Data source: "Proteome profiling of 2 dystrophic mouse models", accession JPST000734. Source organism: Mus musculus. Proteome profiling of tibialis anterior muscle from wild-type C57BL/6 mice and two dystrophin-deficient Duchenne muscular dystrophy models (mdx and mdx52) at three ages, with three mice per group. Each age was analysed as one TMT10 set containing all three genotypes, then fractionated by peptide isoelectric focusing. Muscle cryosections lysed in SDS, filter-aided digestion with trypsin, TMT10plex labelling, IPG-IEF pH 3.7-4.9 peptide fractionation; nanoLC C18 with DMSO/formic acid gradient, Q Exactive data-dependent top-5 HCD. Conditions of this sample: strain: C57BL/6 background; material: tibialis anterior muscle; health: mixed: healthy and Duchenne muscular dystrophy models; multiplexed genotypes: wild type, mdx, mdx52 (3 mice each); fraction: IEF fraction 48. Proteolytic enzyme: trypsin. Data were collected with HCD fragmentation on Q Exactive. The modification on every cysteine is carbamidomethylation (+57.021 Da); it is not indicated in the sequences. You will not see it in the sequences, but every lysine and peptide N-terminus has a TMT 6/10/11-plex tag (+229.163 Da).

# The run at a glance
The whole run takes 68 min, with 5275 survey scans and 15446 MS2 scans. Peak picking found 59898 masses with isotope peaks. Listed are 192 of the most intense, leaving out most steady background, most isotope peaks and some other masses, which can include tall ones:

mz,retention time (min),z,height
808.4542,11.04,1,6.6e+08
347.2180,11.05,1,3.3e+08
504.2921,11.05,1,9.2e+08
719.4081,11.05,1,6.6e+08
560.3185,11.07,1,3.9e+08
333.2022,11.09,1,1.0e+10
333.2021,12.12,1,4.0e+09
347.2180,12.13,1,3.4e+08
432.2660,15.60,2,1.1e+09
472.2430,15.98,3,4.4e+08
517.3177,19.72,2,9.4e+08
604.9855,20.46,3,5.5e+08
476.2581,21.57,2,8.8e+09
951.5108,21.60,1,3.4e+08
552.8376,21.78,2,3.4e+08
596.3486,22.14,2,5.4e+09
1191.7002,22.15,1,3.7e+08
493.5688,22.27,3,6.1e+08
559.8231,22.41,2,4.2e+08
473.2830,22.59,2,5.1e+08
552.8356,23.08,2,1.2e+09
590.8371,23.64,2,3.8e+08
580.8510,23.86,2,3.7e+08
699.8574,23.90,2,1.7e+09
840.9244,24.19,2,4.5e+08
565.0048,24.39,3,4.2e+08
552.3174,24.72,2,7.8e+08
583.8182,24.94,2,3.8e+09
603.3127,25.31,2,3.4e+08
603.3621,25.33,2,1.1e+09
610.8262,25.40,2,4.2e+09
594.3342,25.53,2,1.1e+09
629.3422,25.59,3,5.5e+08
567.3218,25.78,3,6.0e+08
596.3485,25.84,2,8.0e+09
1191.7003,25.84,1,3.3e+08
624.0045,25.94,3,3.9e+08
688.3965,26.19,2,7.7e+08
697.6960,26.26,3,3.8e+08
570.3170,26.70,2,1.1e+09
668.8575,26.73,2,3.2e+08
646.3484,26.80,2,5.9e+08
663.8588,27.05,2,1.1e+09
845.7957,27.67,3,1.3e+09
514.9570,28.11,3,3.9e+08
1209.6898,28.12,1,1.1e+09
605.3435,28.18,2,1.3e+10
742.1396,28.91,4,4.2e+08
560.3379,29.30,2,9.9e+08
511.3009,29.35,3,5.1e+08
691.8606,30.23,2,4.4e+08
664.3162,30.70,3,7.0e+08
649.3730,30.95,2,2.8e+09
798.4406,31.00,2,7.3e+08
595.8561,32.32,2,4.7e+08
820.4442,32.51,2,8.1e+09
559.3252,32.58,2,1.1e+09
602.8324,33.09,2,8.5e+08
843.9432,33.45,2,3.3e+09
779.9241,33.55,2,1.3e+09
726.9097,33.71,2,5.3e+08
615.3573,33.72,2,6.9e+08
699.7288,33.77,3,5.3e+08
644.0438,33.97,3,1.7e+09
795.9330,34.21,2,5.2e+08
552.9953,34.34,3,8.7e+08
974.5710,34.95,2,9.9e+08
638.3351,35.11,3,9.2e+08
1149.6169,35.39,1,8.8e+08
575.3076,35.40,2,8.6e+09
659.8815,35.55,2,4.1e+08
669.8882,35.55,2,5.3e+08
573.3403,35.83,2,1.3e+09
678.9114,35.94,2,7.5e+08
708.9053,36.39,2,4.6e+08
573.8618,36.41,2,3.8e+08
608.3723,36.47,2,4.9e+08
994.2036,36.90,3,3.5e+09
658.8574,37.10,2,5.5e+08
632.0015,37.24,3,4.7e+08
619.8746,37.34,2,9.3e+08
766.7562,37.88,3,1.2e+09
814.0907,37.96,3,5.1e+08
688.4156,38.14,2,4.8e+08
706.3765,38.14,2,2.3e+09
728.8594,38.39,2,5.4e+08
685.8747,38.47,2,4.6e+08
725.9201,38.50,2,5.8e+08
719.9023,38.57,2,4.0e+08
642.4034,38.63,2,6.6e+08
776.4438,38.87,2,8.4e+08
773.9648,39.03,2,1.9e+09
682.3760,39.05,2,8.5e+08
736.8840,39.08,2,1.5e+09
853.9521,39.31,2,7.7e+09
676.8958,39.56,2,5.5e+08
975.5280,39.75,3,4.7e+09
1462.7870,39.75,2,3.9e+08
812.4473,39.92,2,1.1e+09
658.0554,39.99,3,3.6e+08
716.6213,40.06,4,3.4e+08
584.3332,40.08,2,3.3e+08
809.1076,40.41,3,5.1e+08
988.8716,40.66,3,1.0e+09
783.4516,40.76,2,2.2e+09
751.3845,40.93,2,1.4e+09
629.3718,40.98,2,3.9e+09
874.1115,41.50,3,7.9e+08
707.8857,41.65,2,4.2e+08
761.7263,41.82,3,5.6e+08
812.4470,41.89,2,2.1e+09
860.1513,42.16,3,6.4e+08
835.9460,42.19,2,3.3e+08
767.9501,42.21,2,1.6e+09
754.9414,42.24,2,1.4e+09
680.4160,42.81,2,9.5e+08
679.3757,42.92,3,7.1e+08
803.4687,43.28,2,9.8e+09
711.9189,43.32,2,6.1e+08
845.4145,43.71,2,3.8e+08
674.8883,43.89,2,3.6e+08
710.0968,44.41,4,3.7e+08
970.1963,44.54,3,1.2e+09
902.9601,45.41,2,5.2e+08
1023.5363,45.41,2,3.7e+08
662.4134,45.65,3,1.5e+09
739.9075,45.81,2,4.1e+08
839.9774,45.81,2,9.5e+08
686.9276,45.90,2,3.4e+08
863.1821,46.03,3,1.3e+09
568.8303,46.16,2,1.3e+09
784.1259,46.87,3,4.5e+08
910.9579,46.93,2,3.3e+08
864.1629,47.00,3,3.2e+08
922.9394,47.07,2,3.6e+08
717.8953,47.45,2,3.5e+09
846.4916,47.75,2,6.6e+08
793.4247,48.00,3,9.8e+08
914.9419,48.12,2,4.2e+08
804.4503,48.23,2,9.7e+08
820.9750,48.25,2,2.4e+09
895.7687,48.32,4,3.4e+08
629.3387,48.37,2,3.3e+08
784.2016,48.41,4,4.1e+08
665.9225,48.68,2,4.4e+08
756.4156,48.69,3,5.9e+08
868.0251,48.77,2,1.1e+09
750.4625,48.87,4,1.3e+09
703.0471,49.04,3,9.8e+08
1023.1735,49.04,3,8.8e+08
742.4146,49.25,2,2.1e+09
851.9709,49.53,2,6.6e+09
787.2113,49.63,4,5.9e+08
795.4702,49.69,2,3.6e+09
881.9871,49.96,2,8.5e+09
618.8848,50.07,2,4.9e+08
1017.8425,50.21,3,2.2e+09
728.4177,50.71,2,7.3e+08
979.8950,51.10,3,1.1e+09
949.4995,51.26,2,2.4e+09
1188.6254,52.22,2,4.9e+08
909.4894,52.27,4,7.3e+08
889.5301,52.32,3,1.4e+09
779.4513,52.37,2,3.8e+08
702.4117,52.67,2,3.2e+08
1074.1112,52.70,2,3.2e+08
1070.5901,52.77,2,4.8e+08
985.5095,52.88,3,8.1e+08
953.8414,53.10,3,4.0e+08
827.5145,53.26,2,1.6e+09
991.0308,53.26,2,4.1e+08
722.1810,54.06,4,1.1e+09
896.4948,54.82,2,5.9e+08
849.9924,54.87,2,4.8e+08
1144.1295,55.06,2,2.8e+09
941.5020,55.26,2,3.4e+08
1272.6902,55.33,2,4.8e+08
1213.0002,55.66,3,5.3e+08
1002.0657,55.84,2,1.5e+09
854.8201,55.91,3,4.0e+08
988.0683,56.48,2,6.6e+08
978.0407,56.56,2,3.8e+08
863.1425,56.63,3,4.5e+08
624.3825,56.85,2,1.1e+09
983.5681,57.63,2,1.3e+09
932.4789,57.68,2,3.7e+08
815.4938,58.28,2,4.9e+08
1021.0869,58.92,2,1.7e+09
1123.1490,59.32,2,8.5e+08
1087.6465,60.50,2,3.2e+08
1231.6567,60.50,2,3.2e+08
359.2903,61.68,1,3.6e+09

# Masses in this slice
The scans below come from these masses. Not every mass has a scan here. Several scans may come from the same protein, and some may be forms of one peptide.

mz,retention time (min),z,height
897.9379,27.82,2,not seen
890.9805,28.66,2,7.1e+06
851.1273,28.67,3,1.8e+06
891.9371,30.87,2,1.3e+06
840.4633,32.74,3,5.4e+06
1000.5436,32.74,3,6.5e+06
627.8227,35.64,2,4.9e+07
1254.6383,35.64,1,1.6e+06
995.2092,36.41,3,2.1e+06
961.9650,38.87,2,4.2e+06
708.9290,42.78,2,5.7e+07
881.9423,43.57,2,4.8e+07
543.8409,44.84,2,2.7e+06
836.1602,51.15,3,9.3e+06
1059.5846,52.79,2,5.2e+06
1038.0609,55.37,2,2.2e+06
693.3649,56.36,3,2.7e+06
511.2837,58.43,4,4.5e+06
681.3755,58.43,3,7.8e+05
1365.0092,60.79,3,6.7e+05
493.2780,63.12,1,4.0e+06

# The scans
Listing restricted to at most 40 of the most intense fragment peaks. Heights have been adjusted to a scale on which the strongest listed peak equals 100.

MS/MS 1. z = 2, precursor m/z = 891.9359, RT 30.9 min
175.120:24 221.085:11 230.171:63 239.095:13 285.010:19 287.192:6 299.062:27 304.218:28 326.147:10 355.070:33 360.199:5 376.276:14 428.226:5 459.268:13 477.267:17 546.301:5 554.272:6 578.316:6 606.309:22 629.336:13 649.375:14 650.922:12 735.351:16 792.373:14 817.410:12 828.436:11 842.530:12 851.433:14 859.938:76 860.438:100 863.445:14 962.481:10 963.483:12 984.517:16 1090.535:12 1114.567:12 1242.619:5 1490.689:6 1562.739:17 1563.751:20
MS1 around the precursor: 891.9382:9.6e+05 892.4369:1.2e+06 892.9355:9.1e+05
Proposed peptide: GW(kyn)EEGVAQM(ox)SVGQR
Match confidence: probable
Competing matches: n/a
From: Peptidyl-prolyl cis-trans isomerase FKBP1A (Fkbp1a, P26883)
Fragment matches:
175.120 24 y_1
221.085 11 ?
230.171 63 tag ion
239.095 13 ?
285.010 19 ?
287.192 6 b_1
299.062 27 ?
304.218 28 ?
326.147 10 ?
355.070 33 ?
360.199 5 y_3
376.276 14 ?
428.226 5 ?
459.268 13 y_4
477.267 17 b_2
546.301 5 y_5
554.272 6 ?
578.316 6 a_3
606.309 22 b_3
629.336 13 y_6-CH4SO
649.375 14 ?
650.922 12 ?
735.351 16 b_4
792.373 14 b_5
817.410 12 ?
828.436 11 y_8-CH4SO
842.530 12 ?
851.433 14 ?
859.938 76 prec-CH4SO^2
860.438 100 prec-CH4SO^2+i
863.445 14 ?
962.481 10 b_7
963.483 12 b_7+i
984.517 16 y_10-CH4SO
1090.535 12 b_8
1114.567 12 ?
1242.619 5 ?
1490.689 6 ?
1562.739 17 ?
1563.751 20 ?

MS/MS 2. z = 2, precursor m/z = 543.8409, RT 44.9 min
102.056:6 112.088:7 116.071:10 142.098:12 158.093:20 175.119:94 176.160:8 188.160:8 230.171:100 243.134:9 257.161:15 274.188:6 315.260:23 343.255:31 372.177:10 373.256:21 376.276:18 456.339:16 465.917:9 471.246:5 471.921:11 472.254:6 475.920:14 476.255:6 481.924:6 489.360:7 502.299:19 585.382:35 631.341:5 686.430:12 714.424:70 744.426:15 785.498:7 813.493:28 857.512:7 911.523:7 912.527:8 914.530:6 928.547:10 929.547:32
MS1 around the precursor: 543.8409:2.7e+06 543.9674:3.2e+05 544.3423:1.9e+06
Proposed peptide: ILEEVVR
Match confidence: confident
Competing matches: n/a
From: Ena/VASP-like protein (Evl, P70429) (or a close relative)
Fragment matches:
102.056 6 immonium E
112.088 7 immonium R-NH3
116.071 10 ?
142.098 12 ?
158.093 20 y_1-NH3
175.119 94 y_1
176.160 8 ?
188.160 8 ?
230.171 100 tag ion
243.134 9 int. LE
257.161 15 y_2-NH3
274.188 6 y_2
315.260 23 a_1
343.255 31 b_1
372.177 10 int. LEE
373.256 21 y_3
376.276 18 ?
456.339 16 b_2
465.917 9 ?
471.246 5 int. LEEV
471.921 11 ?
472.254 6 ?
475.920 14 ?
476.255 6 ?
481.924 6 ?
489.360 7 ?
502.299 19 y_4
585.382 35 b_3
631.341 5 y_5
686.430 12 a_4
714.424 70 b_4
744.426 15 y_6
785.498 7 a_5
813.493 28 b_5
857.512 7 ?
911.523 7 ?
912.527 8 ?
914.530 6 ?
928.547 10 ?
929.547 32 ?

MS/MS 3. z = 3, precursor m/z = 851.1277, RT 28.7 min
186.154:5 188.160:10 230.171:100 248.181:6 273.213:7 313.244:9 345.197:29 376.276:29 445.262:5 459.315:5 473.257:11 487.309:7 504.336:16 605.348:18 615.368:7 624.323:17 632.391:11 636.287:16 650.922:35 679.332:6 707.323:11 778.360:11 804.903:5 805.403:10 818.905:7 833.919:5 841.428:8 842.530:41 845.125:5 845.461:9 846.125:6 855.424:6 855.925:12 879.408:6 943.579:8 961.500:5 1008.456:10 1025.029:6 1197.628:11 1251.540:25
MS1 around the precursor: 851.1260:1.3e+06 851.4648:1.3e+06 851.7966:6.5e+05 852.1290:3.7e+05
Proposed peptide: DQM(diox)AATEQDKTPLQQK
Match confidence: probable
Competing matches: n/a
From: Sarcoplasmic/endoplasmic reticulum calcium ATPase 1 (Atp2a1, Q8R429)
Fragment matches:
186.154 5 ?
188.160 10 ?
230.171 100 tag ion
248.181 6 ?
273.213 7 ?
313.244 9 ?
345.197 29 b_1
376.276 29 y_1
445.262 5 a_2
459.315 5 int. KT
473.257 11 b_2
487.309 7 y_2-NH3
504.336 16 y_2
605.348 18 ?
615.368 7 y_3-NH3
624.323 17 ?
632.391 11 y_3
636.287 16 b_3
650.922 35 y_7^2
679.332 6 a_4
707.323 11 b_4
778.360 11 b_5
804.903 5 b_10^2
805.403 10 b_10^2+i
818.905 7 ?
833.919 5 ?
841.428 8 ?
842.530 41 y_5
845.125 5 prec-H2O^3
845.461 9 prec-H2O^3+i
846.125 6 ?
855.424 6 b_11^2
855.925 12 b_11^2+i
879.408 6 b_6
943.579 8 y_6
961.500 5 ?
1008.456 10 b_7
1025.029 6 ?
1197.628 11 ?
1251.540 25 b_9

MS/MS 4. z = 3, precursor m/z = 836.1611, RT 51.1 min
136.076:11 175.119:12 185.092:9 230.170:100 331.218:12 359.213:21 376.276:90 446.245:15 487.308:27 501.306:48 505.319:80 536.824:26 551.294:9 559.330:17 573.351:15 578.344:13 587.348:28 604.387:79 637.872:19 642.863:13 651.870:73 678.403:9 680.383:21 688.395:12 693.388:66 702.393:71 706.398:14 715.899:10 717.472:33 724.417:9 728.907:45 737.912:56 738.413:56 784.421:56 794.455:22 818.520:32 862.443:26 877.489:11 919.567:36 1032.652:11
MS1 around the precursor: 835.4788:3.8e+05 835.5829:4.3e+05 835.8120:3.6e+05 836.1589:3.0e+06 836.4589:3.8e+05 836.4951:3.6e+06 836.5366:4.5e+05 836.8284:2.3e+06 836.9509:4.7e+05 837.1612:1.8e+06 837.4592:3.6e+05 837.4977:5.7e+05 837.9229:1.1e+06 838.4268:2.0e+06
Proposed peptide: EKVGEATETALTTLVEK
Match confidence: confident
Competing matches: n/a
From: Sarcoplasmic/endoplasmic reticulum calcium ATPase 1 (Atp2a1, Q8R429)
Fragment matches:
136.076 11 ?
175.119 12 ?
185.092 9 ?
230.170 100 tag ion
331.218 12 a_1
359.213 21 b_1
376.276 90 y_1
446.245 15 ?
487.308 27 y_2-H2O
501.306 48 b_5^2
505.319 80 y_2
536.824 26 b_6^2
551.294 9 ?
559.330 17 ?
573.351 15 ?
578.344 13 b_7-H2O^2
587.348 28 b_7^2
604.387 79 y_3
637.872 19 ?
642.863 13 b_8-H2O^2
651.870 73 b_8^2
678.403 9 ?
680.383 21 ?
688.395 12 ?
693.388 66 b_9-H2O^2
702.393 71 b_9^2
706.398 14 ?
715.899 10 ?
717.472 33 y_4
724.417 9 ?
728.907 45 b_10-H2O^2
737.912 56 b_10^2
738.413 56 b_10^2+i
784.421 56 ?
794.455 22 b_11^2
818.520 32 y_5
862.443 26 ?
877.489 11 ?
919.567 36 y_6
1032.652 11 y_7

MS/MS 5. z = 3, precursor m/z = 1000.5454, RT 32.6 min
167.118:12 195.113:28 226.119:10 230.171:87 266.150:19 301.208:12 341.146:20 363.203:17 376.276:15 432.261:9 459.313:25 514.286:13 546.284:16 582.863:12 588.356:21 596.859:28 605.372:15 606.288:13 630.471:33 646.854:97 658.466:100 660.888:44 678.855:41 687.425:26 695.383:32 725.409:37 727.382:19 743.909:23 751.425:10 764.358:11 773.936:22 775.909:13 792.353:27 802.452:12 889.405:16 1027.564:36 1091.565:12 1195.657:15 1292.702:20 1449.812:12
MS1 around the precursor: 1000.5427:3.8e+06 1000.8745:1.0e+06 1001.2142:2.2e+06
Proposed peptide: AKPPPGGEQEPPPPAPQDVEM(ox)K
Match confidence: probable
Competing matches: n/a
From: 26S proteasome non-ATPase regulatory subunit 3 (Psmd3, P14685)
Fragment matches:
167.118 12 int. PP-CO
195.113 28 int. PP
226.119 10 int. PQ
230.171 87 tag ion
266.150 19 int. PPA
301.208 12 b_1
341.146 20 int. PQD
363.203 17 int. PPPA
376.276 15 y_1
432.261 9 ?
459.313 25 y_2-CH4SO
514.286 13 y_7-CH4SO^2
546.284 16 y_7^2
582.863 12 ?
588.356 21 y_3-CH4SO
596.859 28 b_8^2
605.372 15 ?
606.288 13 int. PPAPQD
630.471 33 a_2
646.854 97 y_10-CH4SO^2
658.466 100 b_2
660.888 44 b_9^2
678.855 41 y_10^2
687.425 26 y_4-CH4SO
695.383 32 y_11-CH4SO^2
725.409 37 b_10^2
727.382 19 y_11^2
743.909 23 y_12-CH4SO^2
751.425 10 y_4
764.358 11 ?
773.936 22 b_11^2
775.909 13 y_12^2
792.353 27 ?
802.452 12 y_5-CH4SO
889.405 16 ?
1027.564 36 y_7-CH4SO
1091.565 12 y_7
1195.657 15 y_9-CH4SO
1292.702 20 y_10-CH4SO
1449.812 12 b_10

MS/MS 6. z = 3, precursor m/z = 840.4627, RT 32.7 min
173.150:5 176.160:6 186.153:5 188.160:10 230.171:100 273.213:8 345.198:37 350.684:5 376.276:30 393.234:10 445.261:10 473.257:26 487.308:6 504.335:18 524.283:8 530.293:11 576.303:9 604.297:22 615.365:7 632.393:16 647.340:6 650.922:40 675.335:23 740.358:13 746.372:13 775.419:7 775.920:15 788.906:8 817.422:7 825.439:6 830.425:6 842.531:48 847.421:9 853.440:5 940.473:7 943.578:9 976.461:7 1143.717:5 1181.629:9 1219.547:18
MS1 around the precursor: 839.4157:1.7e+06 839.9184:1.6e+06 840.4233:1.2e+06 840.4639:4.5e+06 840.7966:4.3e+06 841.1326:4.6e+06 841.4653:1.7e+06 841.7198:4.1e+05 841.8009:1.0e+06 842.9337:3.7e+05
Relative to scan 3, the neutral mass is about 31.99 Da lighter. Shared peaks include that scan's b_1, b_2, y_1, y_2, y_3, y_5, y_6 and y_7^2. Shifted by that mass: that scan's b_3 to 604.297, b_4 to 675.335, b_5 to 746.372, b_6 to 847.421, b_7 to 976.461.
Proposed peptide: DQMAATEQDKTPLQQK
Match confidence: confident
Competing matches: n/a
From: Sarcoplasmic/endoplasmic reticulum calcium ATPase 1 (Atp2a1, Q8R429)
Fragment matches:
173.150 5 ?
176.160 6 ?
186.153 5 ?
188.160 10 ?
230.171 100 tag ion
273.213 8 ?
345.198 37 b_1
350.684 5 ?
376.276 30 y_1
393.234 10 ?
445.261 10 a_2
473.257 26 b_2
487.308 6 y_2-NH3
504.335 18 y_2
524.283 8 ?
530.293 11 ?
576.303 9 a_3
604.297 22 b_3
615.365 7 y_3-NH3
632.393 16 y_3
647.340 6 a_4
650.922 40 y_7^2
675.335 23 b_4
740.358 13 ?
746.372 13 b_5
775.419 7 ?
775.920 15 ?
788.906 8 b_10^2
817.422 7 ?
825.439 6 ?
830.425 6 b_11-H2O^2
842.531 48 y_5
847.421 9 b_6
853.440 5 ?
940.473 7 ?
943.578 9 y_6
976.461 7 b_7
1143.717 5 ?
1181.629 9 ?
1219.547 18 b_9

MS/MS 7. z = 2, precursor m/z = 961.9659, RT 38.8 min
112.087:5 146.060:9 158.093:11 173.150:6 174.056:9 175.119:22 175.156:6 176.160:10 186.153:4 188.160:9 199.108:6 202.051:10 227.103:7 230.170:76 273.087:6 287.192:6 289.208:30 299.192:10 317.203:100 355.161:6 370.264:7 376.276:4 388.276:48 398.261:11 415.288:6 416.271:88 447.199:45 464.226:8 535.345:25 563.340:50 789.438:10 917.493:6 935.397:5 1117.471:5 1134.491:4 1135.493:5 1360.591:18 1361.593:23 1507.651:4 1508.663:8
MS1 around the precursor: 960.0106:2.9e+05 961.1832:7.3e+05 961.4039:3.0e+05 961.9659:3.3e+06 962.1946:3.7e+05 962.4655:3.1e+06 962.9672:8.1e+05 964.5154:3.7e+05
Proposed peptide: SVFPEQANNNEW(diox)AR
Match confidence: probable
Competing matches: n/a
From: 26S proteasome non-ATPase regulatory subunit 3 (Psmd3, P14685)
Fragment matches:
112.087 5 immonium R-NH3
146.060 9 ?
158.093 11 y_1-NH3
173.150 6 ?
174.056 9 ?
175.119 22 y_1
175.156 6 ?
176.160 10 ?
186.153 4 ?
188.160 9 ?
199.108 6 int. PE-CO
202.051 10 ?
227.103 7 int. PE
230.170 76 tag ion
273.087 6 ?
287.192 6 ?
289.208 30 a_1
299.192 10 ?
317.203 100 b_1
355.161 6 int. PEQ
370.264 7 ?
376.276 4 ?
388.276 48 a_2
398.261 11 b_2-H2O
415.288 6 ?
416.271 88 b_2
447.199 45 y_3-NH3
464.226 8 y_3
535.345 25 a_3
563.340 50 b_3
789.438 10 b_5
917.493 6 b_6
935.397 5 y_7
1117.471 5 y_9-NH3
1134.491 4 y_9
1135.493 5 y_9+i
1360.591 18 y_11
1361.593 23 y_11+i
1507.651 4 y_12
1508.663 8 ?

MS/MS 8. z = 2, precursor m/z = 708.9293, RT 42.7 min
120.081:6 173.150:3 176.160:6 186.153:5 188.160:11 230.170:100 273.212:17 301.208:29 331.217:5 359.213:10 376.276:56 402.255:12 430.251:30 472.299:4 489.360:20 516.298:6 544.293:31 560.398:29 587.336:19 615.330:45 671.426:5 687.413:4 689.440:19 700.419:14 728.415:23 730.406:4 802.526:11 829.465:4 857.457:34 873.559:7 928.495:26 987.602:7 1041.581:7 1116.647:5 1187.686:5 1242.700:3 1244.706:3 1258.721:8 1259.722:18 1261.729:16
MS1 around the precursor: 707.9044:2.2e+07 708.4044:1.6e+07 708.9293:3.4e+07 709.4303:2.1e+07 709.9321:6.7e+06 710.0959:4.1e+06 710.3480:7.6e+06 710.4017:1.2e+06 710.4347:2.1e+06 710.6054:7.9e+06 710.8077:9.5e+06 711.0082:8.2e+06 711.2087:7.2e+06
Proposed peptide: AENAIEALK
Match confidence: confident
Competing matches: n/a
From: Sarcoplasmic/endoplasmic reticulum calcium ATPase 1 (Atp2a1, Q8R429) (or a close relative)
Fragment matches:
120.081 6 ?
173.150 3 ?
176.160 6 ?
186.153 5 ?
188.160 11 ?
230.170 100 tag ion
273.212 17 a_1
301.208 29 b_1
331.217 5 ?
359.213 10 ?
376.276 56 y_1
402.255 12 a_2
430.251 30 b_2
472.299 4 ?
489.360 20 y_2
516.298 6 a_3
544.293 31 b_3
560.398 29 y_3
587.336 19 a_4
615.330 45 b_4
671.426 5 y_4-H2O
687.413 4 ?
689.440 19 y_4
700.419 14 prec-NH3^2
728.415 23 b_5
730.406 4 ?
802.526 11 y_5
829.465 4 a_6
857.457 34 b_6
873.559 7 y_6
928.495 26 b_7
987.602 7 y_7
1041.581 7 b_8
1116.647 5 y_8
1187.686 5 ?
1242.700 3 ?
1244.706 3 ?
1258.721 8 ?
1259.722 18 ?
1261.729 16 ?

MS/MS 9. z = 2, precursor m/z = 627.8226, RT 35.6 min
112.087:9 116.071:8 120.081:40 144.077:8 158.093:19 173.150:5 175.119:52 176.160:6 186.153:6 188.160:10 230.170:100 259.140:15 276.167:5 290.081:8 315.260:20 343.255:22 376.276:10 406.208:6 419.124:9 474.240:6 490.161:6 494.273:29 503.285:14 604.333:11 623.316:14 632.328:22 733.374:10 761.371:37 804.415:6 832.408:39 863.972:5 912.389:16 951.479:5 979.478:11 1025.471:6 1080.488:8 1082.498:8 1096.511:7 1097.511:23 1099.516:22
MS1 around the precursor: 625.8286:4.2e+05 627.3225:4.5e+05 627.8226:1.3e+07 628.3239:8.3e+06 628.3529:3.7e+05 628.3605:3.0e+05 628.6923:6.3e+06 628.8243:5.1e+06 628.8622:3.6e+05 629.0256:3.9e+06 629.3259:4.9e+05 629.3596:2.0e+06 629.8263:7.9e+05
Proposed peptide: ICEEAFTR
Match confidence: confident
Competing matches: n/a
From: 2-oxoglutarate dehydrogenase complex component E1 (Ogdh, Q60597)
Fragment matches:
112.087 9 immonium R-NH3
116.071 8 ?
120.081 40 immonium F
144.077 8 ?
158.093 19 y_1-NH3
173.150 5 ?
175.119 52 y_1
176.160 6 ?
186.153 6 ?
188.160 10 ?
230.170 100 tag ion
259.140 15 y_2-NH3
276.167 5 y_2
290.081 8 int. CE
315.260 20 a_1
343.255 22 b_1
376.276 10 ?
406.208 6 y_3-NH3
419.124 9 int. CEE
474.240 6 ?
490.161 6 int. CEEA
494.273 29 y_4
503.285 14 b_2
604.333 11 a_3
623.316 14 y_5
632.328 22 b_3
733.374 10 a_4
761.371 37 b_4
804.415 6 a_5
832.408 39 b_5
863.972 5 ?
912.389 16 y_7
951.479 5 a_6
979.478 11 b_6
1025.471 6 ?
1080.488 8 ?
1082.498 8 ?
1096.511 7 ?
1097.511 23 ?
1099.516 22 ?

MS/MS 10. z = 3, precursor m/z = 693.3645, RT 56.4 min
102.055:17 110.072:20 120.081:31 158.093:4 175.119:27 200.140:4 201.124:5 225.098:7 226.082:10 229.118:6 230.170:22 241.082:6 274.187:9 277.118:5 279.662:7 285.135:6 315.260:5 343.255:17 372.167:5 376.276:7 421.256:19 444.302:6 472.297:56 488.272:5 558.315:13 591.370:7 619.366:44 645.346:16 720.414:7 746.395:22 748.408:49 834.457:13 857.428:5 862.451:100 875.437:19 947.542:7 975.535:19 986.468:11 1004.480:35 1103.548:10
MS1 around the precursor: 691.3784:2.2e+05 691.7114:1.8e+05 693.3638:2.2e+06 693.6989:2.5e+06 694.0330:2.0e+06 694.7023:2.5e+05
Proposed peptide: LEFENLVEETSHFVR
Match confidence: confident
Competing matches: n/a
From: Glypican-6 (Gpc6, Q9R087)
Fragment matches:
102.055 17 immonium E
110.072 20 immonium H
120.081 31 immonium F
158.093 4 y_1-NH3
175.119 27 y_1
200.140 4 ?
201.124 5 int. VE-CO
225.098 7 int. SH
226.082 10 ?
229.118 6 int. VE
230.170 22 tag ion
241.082 6 ?
274.187 9 y_2
277.118 5 int. EF
279.662 7 y_4^2
285.135 6 int. HF
315.260 5 a_1
343.255 17 b_1
372.167 5 int. SHF
376.276 7 ?
421.256 19 y_3
444.302 6 a_2
472.297 56 b_2
488.272 5 ?
558.315 13 y_4
591.370 7 a_3
619.366 44 b_3
645.346 16 y_5
720.414 7 a_4
746.395 22 y_6
748.408 49 b_4
834.457 13 a_5
857.428 5 y_7-H2O
862.451 100 b_5
875.437 19 y_7
947.542 7 a_6
975.535 19 b_6
986.468 11 y_8-H2O
1004.480 35 y_8
1103.548 10 y_9

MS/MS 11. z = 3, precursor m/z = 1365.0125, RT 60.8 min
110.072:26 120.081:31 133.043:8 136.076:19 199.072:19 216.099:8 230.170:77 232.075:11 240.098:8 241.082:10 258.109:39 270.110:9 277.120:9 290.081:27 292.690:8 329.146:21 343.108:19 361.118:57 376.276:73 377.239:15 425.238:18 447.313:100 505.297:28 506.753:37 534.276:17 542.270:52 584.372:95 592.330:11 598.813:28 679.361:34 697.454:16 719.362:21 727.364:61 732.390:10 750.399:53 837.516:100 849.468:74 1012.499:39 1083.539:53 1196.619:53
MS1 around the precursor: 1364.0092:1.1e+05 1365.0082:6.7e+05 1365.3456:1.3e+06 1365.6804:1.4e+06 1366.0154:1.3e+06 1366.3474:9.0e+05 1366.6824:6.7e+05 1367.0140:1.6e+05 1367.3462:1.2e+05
Proposed peptide: FQSSAVM(diox)ALQEACESYLVGLFEDTNLCAIHAK
Match confidence: possible
Competing matches: n/a
From: a variant or close relative of Histone H3.3 (H3-3a, P84244), if the peptide is right
Fragment matches:
110.072 26 immonium H
120.081 31 immonium F
133.043 8 immonium C(cam)
136.076 19 immonium Y
199.072 19 ?
216.099 8 int. QS
230.170 77 tag ion
232.075 11 int. AC
240.098 8 int. QE-H2O
241.082 10 ?
258.109 39 int. QE
270.110 9 ?
277.120 9 int. FE
290.081 27 int. CE
292.690 8 y_3^2
329.146 21 int. QEA
343.108 19 int. EAC-H2O
361.118 57 int. EAC
376.276 73 y_1
377.239 15 b_1
425.238 18 ?
447.313 100 y_2
505.297 28 b_2
506.753 37 ?
534.276 17 ?
542.270 52 ?
584.372 95 y_3
592.330 11 b_3
598.813 28 ?
679.361 34 b_4
697.454 16 y_4
719.362 21 ?
727.364 61 ?
732.390 10 b_5-H2O
750.399 53 b_5
837.516 100 ?
849.468 74 b_6
1012.499 39 b_7
1083.539 53 b_8
1196.619 53 b_9

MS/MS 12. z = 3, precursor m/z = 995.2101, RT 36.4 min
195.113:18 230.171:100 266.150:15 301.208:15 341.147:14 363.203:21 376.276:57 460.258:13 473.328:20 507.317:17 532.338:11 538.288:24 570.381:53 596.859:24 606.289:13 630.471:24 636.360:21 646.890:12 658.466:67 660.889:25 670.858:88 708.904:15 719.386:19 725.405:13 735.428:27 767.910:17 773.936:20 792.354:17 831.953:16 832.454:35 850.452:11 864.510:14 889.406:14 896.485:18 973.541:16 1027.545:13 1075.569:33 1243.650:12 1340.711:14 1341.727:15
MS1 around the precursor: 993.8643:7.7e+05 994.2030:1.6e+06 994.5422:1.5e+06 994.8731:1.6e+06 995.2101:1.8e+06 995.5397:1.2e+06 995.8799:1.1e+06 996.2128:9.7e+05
Compared with scan 5, this peptide measures about 16.01 Da lighter. Recurring here: that scan's b_1, b_2, b_8^2, b_9^2, b_10^2, b_11^2 and y_1. Shifted by that mass, divided by the ion's charge: scan 5's y_4 to 735.428, y_7 to 1075.569, y_7^2 to 538.288, y_10^2 to 670.858, y_11^2 to 719.386.
Proposed peptide: AKPPPGGEQEPPPPAPQDVEMK
Match confidence: confident
Competing matches: n/a
From: 26S proteasome non-ATPase regulatory subunit 3 (Psmd3, P14685)
Fragment matches:
195.113 18 int. PP
230.171 100 tag ion
266.150 15 int. PPA
301.208 15 b_1
341.147 14 int. PQD
363.203 21 int. PPPA
376.276 57 y_1
460.258 13 int. PPPPA
473.328 20 ?
507.317 17 y_2
532.338 11 b_7^2
538.288 24 y_7^2
570.381 53 ?
596.859 24 b_8^2
606.289 13 int. PPAPQD
630.471 24 a_2
636.360 21 y_3
646.890 12 ?
658.466 67 b_2
660.889 25 b_9^2
670.858 88 y_10^2
708.904 15 ?
719.386 19 y_11^2
725.405 13 b_10^2
735.428 27 y_4
767.910 17 y_12^2
773.936 20 b_11^2
792.354 17 ?
831.953 16 ?
832.454 35 ?
850.452 11 y_5
864.510 14 ?
889.406 14 ?
896.485 18 ?
973.541 16 ?
1027.545 13 ?
1075.569 33 y_7
1243.650 12 y_9
1340.711 14 y_10
1341.727 15 ?

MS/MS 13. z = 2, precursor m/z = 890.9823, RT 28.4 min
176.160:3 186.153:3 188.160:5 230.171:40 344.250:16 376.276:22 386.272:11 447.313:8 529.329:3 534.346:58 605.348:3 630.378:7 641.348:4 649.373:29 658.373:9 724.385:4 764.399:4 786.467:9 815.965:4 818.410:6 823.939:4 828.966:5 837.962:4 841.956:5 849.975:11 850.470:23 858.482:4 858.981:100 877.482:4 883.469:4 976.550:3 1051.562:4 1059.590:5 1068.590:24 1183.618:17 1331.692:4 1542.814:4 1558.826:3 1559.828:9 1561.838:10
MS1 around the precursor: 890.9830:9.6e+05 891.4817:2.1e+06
Proposed peptide: RE(me)EM(ox)VLDDSAK
Match confidence: likely
Competing matches: REE(me)M(ox)VLDDSAK (unlikely)
Localization is not certain.
From: Sarcoplasmic/endoplasmic reticulum calcium ATPase 1 (Atp2a1, Q8R429)
Fragment matches (first sequence):
176.160 3 ?
186.153 3 ?
188.160 5 ?
230.171 40 tag ion
344.250 16 ?
376.276 22 y_1
386.272 11 b_1
447.313 8 y_2
529.329 3 b_2
534.346 58 y_3
605.348 3 ?
630.378 7 a_3
641.348 4 b_3-NH3
649.373 29 y_4
658.373 9 b_3
724.385 4 ?
764.399 4 y_5
786.467 9 ?
815.965 4 ?
818.410 6 ?
823.939 4 ?
828.966 5 ?
837.962 4 ?
841.956 5 ?
849.975 11 ?
850.470 23 ?
858.482 4 ?
858.981 100 prec-CH4SO^2
877.482 4 y_6
883.469 4 ?
976.550 3 y_7
1051.562 4 ?
1059.590 5 y_8-CH4SO
1068.590 24 b_7-CH4SO
1183.618 17 b_8-CH4SO
1331.692 4 y_10-CH4SO
1542.814 4 ?
1558.826 3 ?
1559.828 9 ?
1561.838 10 ?

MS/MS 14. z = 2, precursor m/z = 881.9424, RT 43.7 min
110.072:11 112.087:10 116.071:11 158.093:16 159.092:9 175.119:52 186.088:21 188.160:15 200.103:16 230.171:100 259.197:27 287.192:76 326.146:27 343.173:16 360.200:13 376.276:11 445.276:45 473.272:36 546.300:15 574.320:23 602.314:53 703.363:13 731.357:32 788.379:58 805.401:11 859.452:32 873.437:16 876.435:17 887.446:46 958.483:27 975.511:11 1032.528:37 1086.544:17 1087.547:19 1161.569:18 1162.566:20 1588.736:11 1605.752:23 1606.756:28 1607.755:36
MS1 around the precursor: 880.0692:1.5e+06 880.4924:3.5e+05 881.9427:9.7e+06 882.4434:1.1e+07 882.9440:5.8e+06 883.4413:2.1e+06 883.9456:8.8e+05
Compared with scan 1, the neutral mass is about 19.99 Da lighter. Recurring here: scan 1's b_1, y_1, y_3 and y_5.
Proposed peptide: GWEEGVAQMSVGQR
Match confidence: confident
Competing matches: n/a
From: Peptidyl-prolyl cis-trans isomerase FKBP1A (Fkbp1a, P26883)
Fragment matches:
110.072 11 ?
112.087 10 immonium R-NH3
116.071 11 ?
158.093 16 y_1-NH3
159.092 9 immonium W
175.119 52 y_1
186.088 21 int. GQ
188.160 15 ?
200.103 16 int. AQ
230.171 100 tag ion
259.197 27 a_1
287.192 76 b_1
326.146 27 ?
343.173 16 y_3-NH3
360.200 13 y_3
376.276 11 ?
445.276 45 a_2
473.272 36 b_2
546.300 15 y_5
574.320 23 a_3
602.314 53 b_3
703.363 13 a_4
731.357 32 b_4
788.379 58 b_5
805.401 11 y_7
859.452 32 a_6
873.437 16 prec-NH3^2
876.435 17 y_8
887.446 46 b_6
958.483 27 b_7
975.511 11 y_9
1032.528 37 y_10
1086.544 17 b_8
1087.547 19 b_8+i
1161.569 18 y_11
1162.566 20 y_11+i
1588.736 11 ?
1605.752 23 ?
1606.756 28 ?
1607.755 36 ?

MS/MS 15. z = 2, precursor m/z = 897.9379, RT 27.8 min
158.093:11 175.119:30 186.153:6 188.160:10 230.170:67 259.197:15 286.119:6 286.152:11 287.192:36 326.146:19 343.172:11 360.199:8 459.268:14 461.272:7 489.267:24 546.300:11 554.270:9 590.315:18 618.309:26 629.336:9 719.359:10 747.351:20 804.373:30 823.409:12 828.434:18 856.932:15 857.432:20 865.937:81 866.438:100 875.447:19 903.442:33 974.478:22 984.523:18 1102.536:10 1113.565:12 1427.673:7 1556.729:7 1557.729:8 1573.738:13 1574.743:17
Compared with scan 1, this peptide measures about 12.00 Da heavier. Recurring here: that scan's b_1, y_1, y_3, y_4 and y_5. Shifted by that mass: scan 1's b_2 to 489.267, b_3 to 618.309, b_4 to 747.351, b_5 to 804.373, b_7 to 974.478.
Proposed peptide: GW(ox)EEGVAQM(ox)SVGQR
Match confidence: probable
Competing matches: n/a
From: Peptidyl-prolyl cis-trans isomerase FKBP1A (Fkbp1a, P26883)
Fragment matches:
158.093 11 y_1-NH3
175.119 30 y_1
186.153 6 ?
188.160 10 ?
230.170 67 tag ion
259.197 15 a_1
286.119 6 ?
286.152 11 y_2-NH3
287.192 36 b_1
326.146 19 ?
343.172 11 y_3-NH3
360.199 8 y_3
459.268 14 y_4
461.272 7 a_2
489.267 24 b_2
546.300 11 y_5
554.270 9 ?
590.315 18 a_3
618.309 26 b_3
629.336 9 y_6-CH4SO
719.359 10 a_4
747.351 20 b_4
804.373 30 b_5
823.409 12 ?
828.434 18 y_8-CH4SO
856.932 15 ?
857.432 20 ?
865.937 81 prec-CH4SO^2
866.438 100 prec-CH4SO^2+i
875.447 19 a_6
903.442 33 b_6
974.478 22 b_7
984.523 18 y_10-CH4SO
1102.536 10 b_8
1113.565 12 y_11-CH4SO
1427.673 7 ?
1556.729 7 ?
1557.729 8 ?
1573.738 13 ?
1574.743 17 ?

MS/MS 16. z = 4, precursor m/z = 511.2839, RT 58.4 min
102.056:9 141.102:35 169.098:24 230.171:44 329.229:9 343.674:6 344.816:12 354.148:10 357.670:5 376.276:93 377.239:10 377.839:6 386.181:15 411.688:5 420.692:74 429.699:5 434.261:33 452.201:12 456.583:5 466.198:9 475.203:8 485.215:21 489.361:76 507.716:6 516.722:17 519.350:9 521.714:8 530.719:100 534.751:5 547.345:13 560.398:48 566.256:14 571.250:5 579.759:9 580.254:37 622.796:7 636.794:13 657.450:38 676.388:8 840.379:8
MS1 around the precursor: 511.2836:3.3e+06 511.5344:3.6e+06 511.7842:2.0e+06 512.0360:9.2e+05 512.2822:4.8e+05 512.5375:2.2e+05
Proposed peptide: FGLEGCEVLIPALK + a calcium ion in place of two protons (+37.947 Da) (site open)
Match confidence: probable
Competing matches: n/a
From: 2-oxoglutarate dehydrogenase complex component E1 (Ogdh, Q60597)
Fragment matches:
102.056 9 immonium E
141.102 35 ?
169.098 24 ?
230.171 44 tag ion
329.229 9 y_4^2
343.674 6 ?
344.816 12 ?
354.148 10 ?
357.670 5 ?
376.276 93 y_1
377.239 10 b_1
377.839 6 ?
386.181 15 ?
411.688 5 ?
420.692 74 ?
429.699 5 ?
434.261 33 b_2
452.201 12 ?
456.583 5 ?
466.198 9 ?
475.203 8 ?
485.215 21 ?
489.361 76 y_2
507.716 6 ?
516.722 17 ?
519.350 9 a_3
521.714 8 ?
530.719 100 ?
534.751 5 ?
547.345 13 b_3
560.398 48 y_3
566.256 14 ?
571.250 5 ?
579.759 9 ?
580.254 37 ?
622.796 7 ?
636.794 13 ?
657.450 38 y_4
676.388 8 b_4
840.379 8 ?

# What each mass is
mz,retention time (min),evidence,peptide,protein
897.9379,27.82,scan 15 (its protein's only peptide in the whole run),GW(ox)EEGVAQM(ox)SVGQR,Fkbp1a (rests on one peptide)
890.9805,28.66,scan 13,RE(me)EM(ox)VLDDSAK (site uncertain),Atp2a1
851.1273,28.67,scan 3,DQM(diox)AATEQDKTPLQQK,Atp2a1
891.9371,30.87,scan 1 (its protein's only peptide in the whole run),GW(kyn)EEGVAQM(ox)SVGQR,Fkbp1a (rests on one peptide)
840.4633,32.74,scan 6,DQMAATEQDKTPLQQK,Atp2a1
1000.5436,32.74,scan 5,AKPPPGGEQEPPPPAPQDVEM(ox)K,Psmd3
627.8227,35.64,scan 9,ICEEAFTR,Ogdh
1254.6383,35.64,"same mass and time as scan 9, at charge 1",ICEEAFTR,Ogdh
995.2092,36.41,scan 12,AKPPPGGEQEPPPPAPQDVEMK,Psmd3
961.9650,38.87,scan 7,SVFPEQANNNEW(diox)AR,Psmd3
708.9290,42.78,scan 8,AENAIEALK,Atp2a1 (or a close relative)
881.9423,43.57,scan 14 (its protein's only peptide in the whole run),GWEEGVAQMSVGQR,Fkbp1a (rests on one peptide)
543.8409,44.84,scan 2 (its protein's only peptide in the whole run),ILEEVVR,Evl (or a close relative) (rests on one peptide)
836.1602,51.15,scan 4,EKVGEATETALTTLVEK,Atp2a1
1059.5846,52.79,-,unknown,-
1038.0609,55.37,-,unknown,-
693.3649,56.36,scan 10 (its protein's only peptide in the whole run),LEFENLVEETSHFVR,Gpc6 (rests on one peptide)
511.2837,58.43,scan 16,"FGLEGCEVLIPALK and a calcium ion in place of two protons (+37.947 Da), position not fixed by the fragments",Ogdh
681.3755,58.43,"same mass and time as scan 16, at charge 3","FGLEGCEVLIPALK and a calcium ion in place of two protons (+37.947 Da), position not fixed by the fragments",Ogdh
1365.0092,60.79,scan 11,FQSSAVM(diox)ALQEACESYLVGLFEDTNLCAIHAK (only a guess),"a variant or close relative of H3-3a, if the peptide is right"
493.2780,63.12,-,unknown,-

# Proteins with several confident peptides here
- Scans 3, 4, 6, 8 and 13: 4 peptides of Sarcoplasmic/endoplasmic reticulum calcium ATPase 1 (Atp2a1, Q8R429). These scans cover residues 112-120, 237-252, 435-451 and 573-583 of its 994 residues. 1 of the peptides could also come from a close relative.
- Scans 5, 7 and 12: 2 peptides of 26S proteasome non-ATPase regulatory subunit 3 (Psmd3, P14685). These scans cover residues 15-36 and 270-283 of its 530 residues.
- Scans 9 and 16: 2 peptides of 2-oxoglutarate dehydrogenase complex component E1 (Ogdh, Q60597). These scans cover residues 278-291 and 565-572 of its 1023 residues.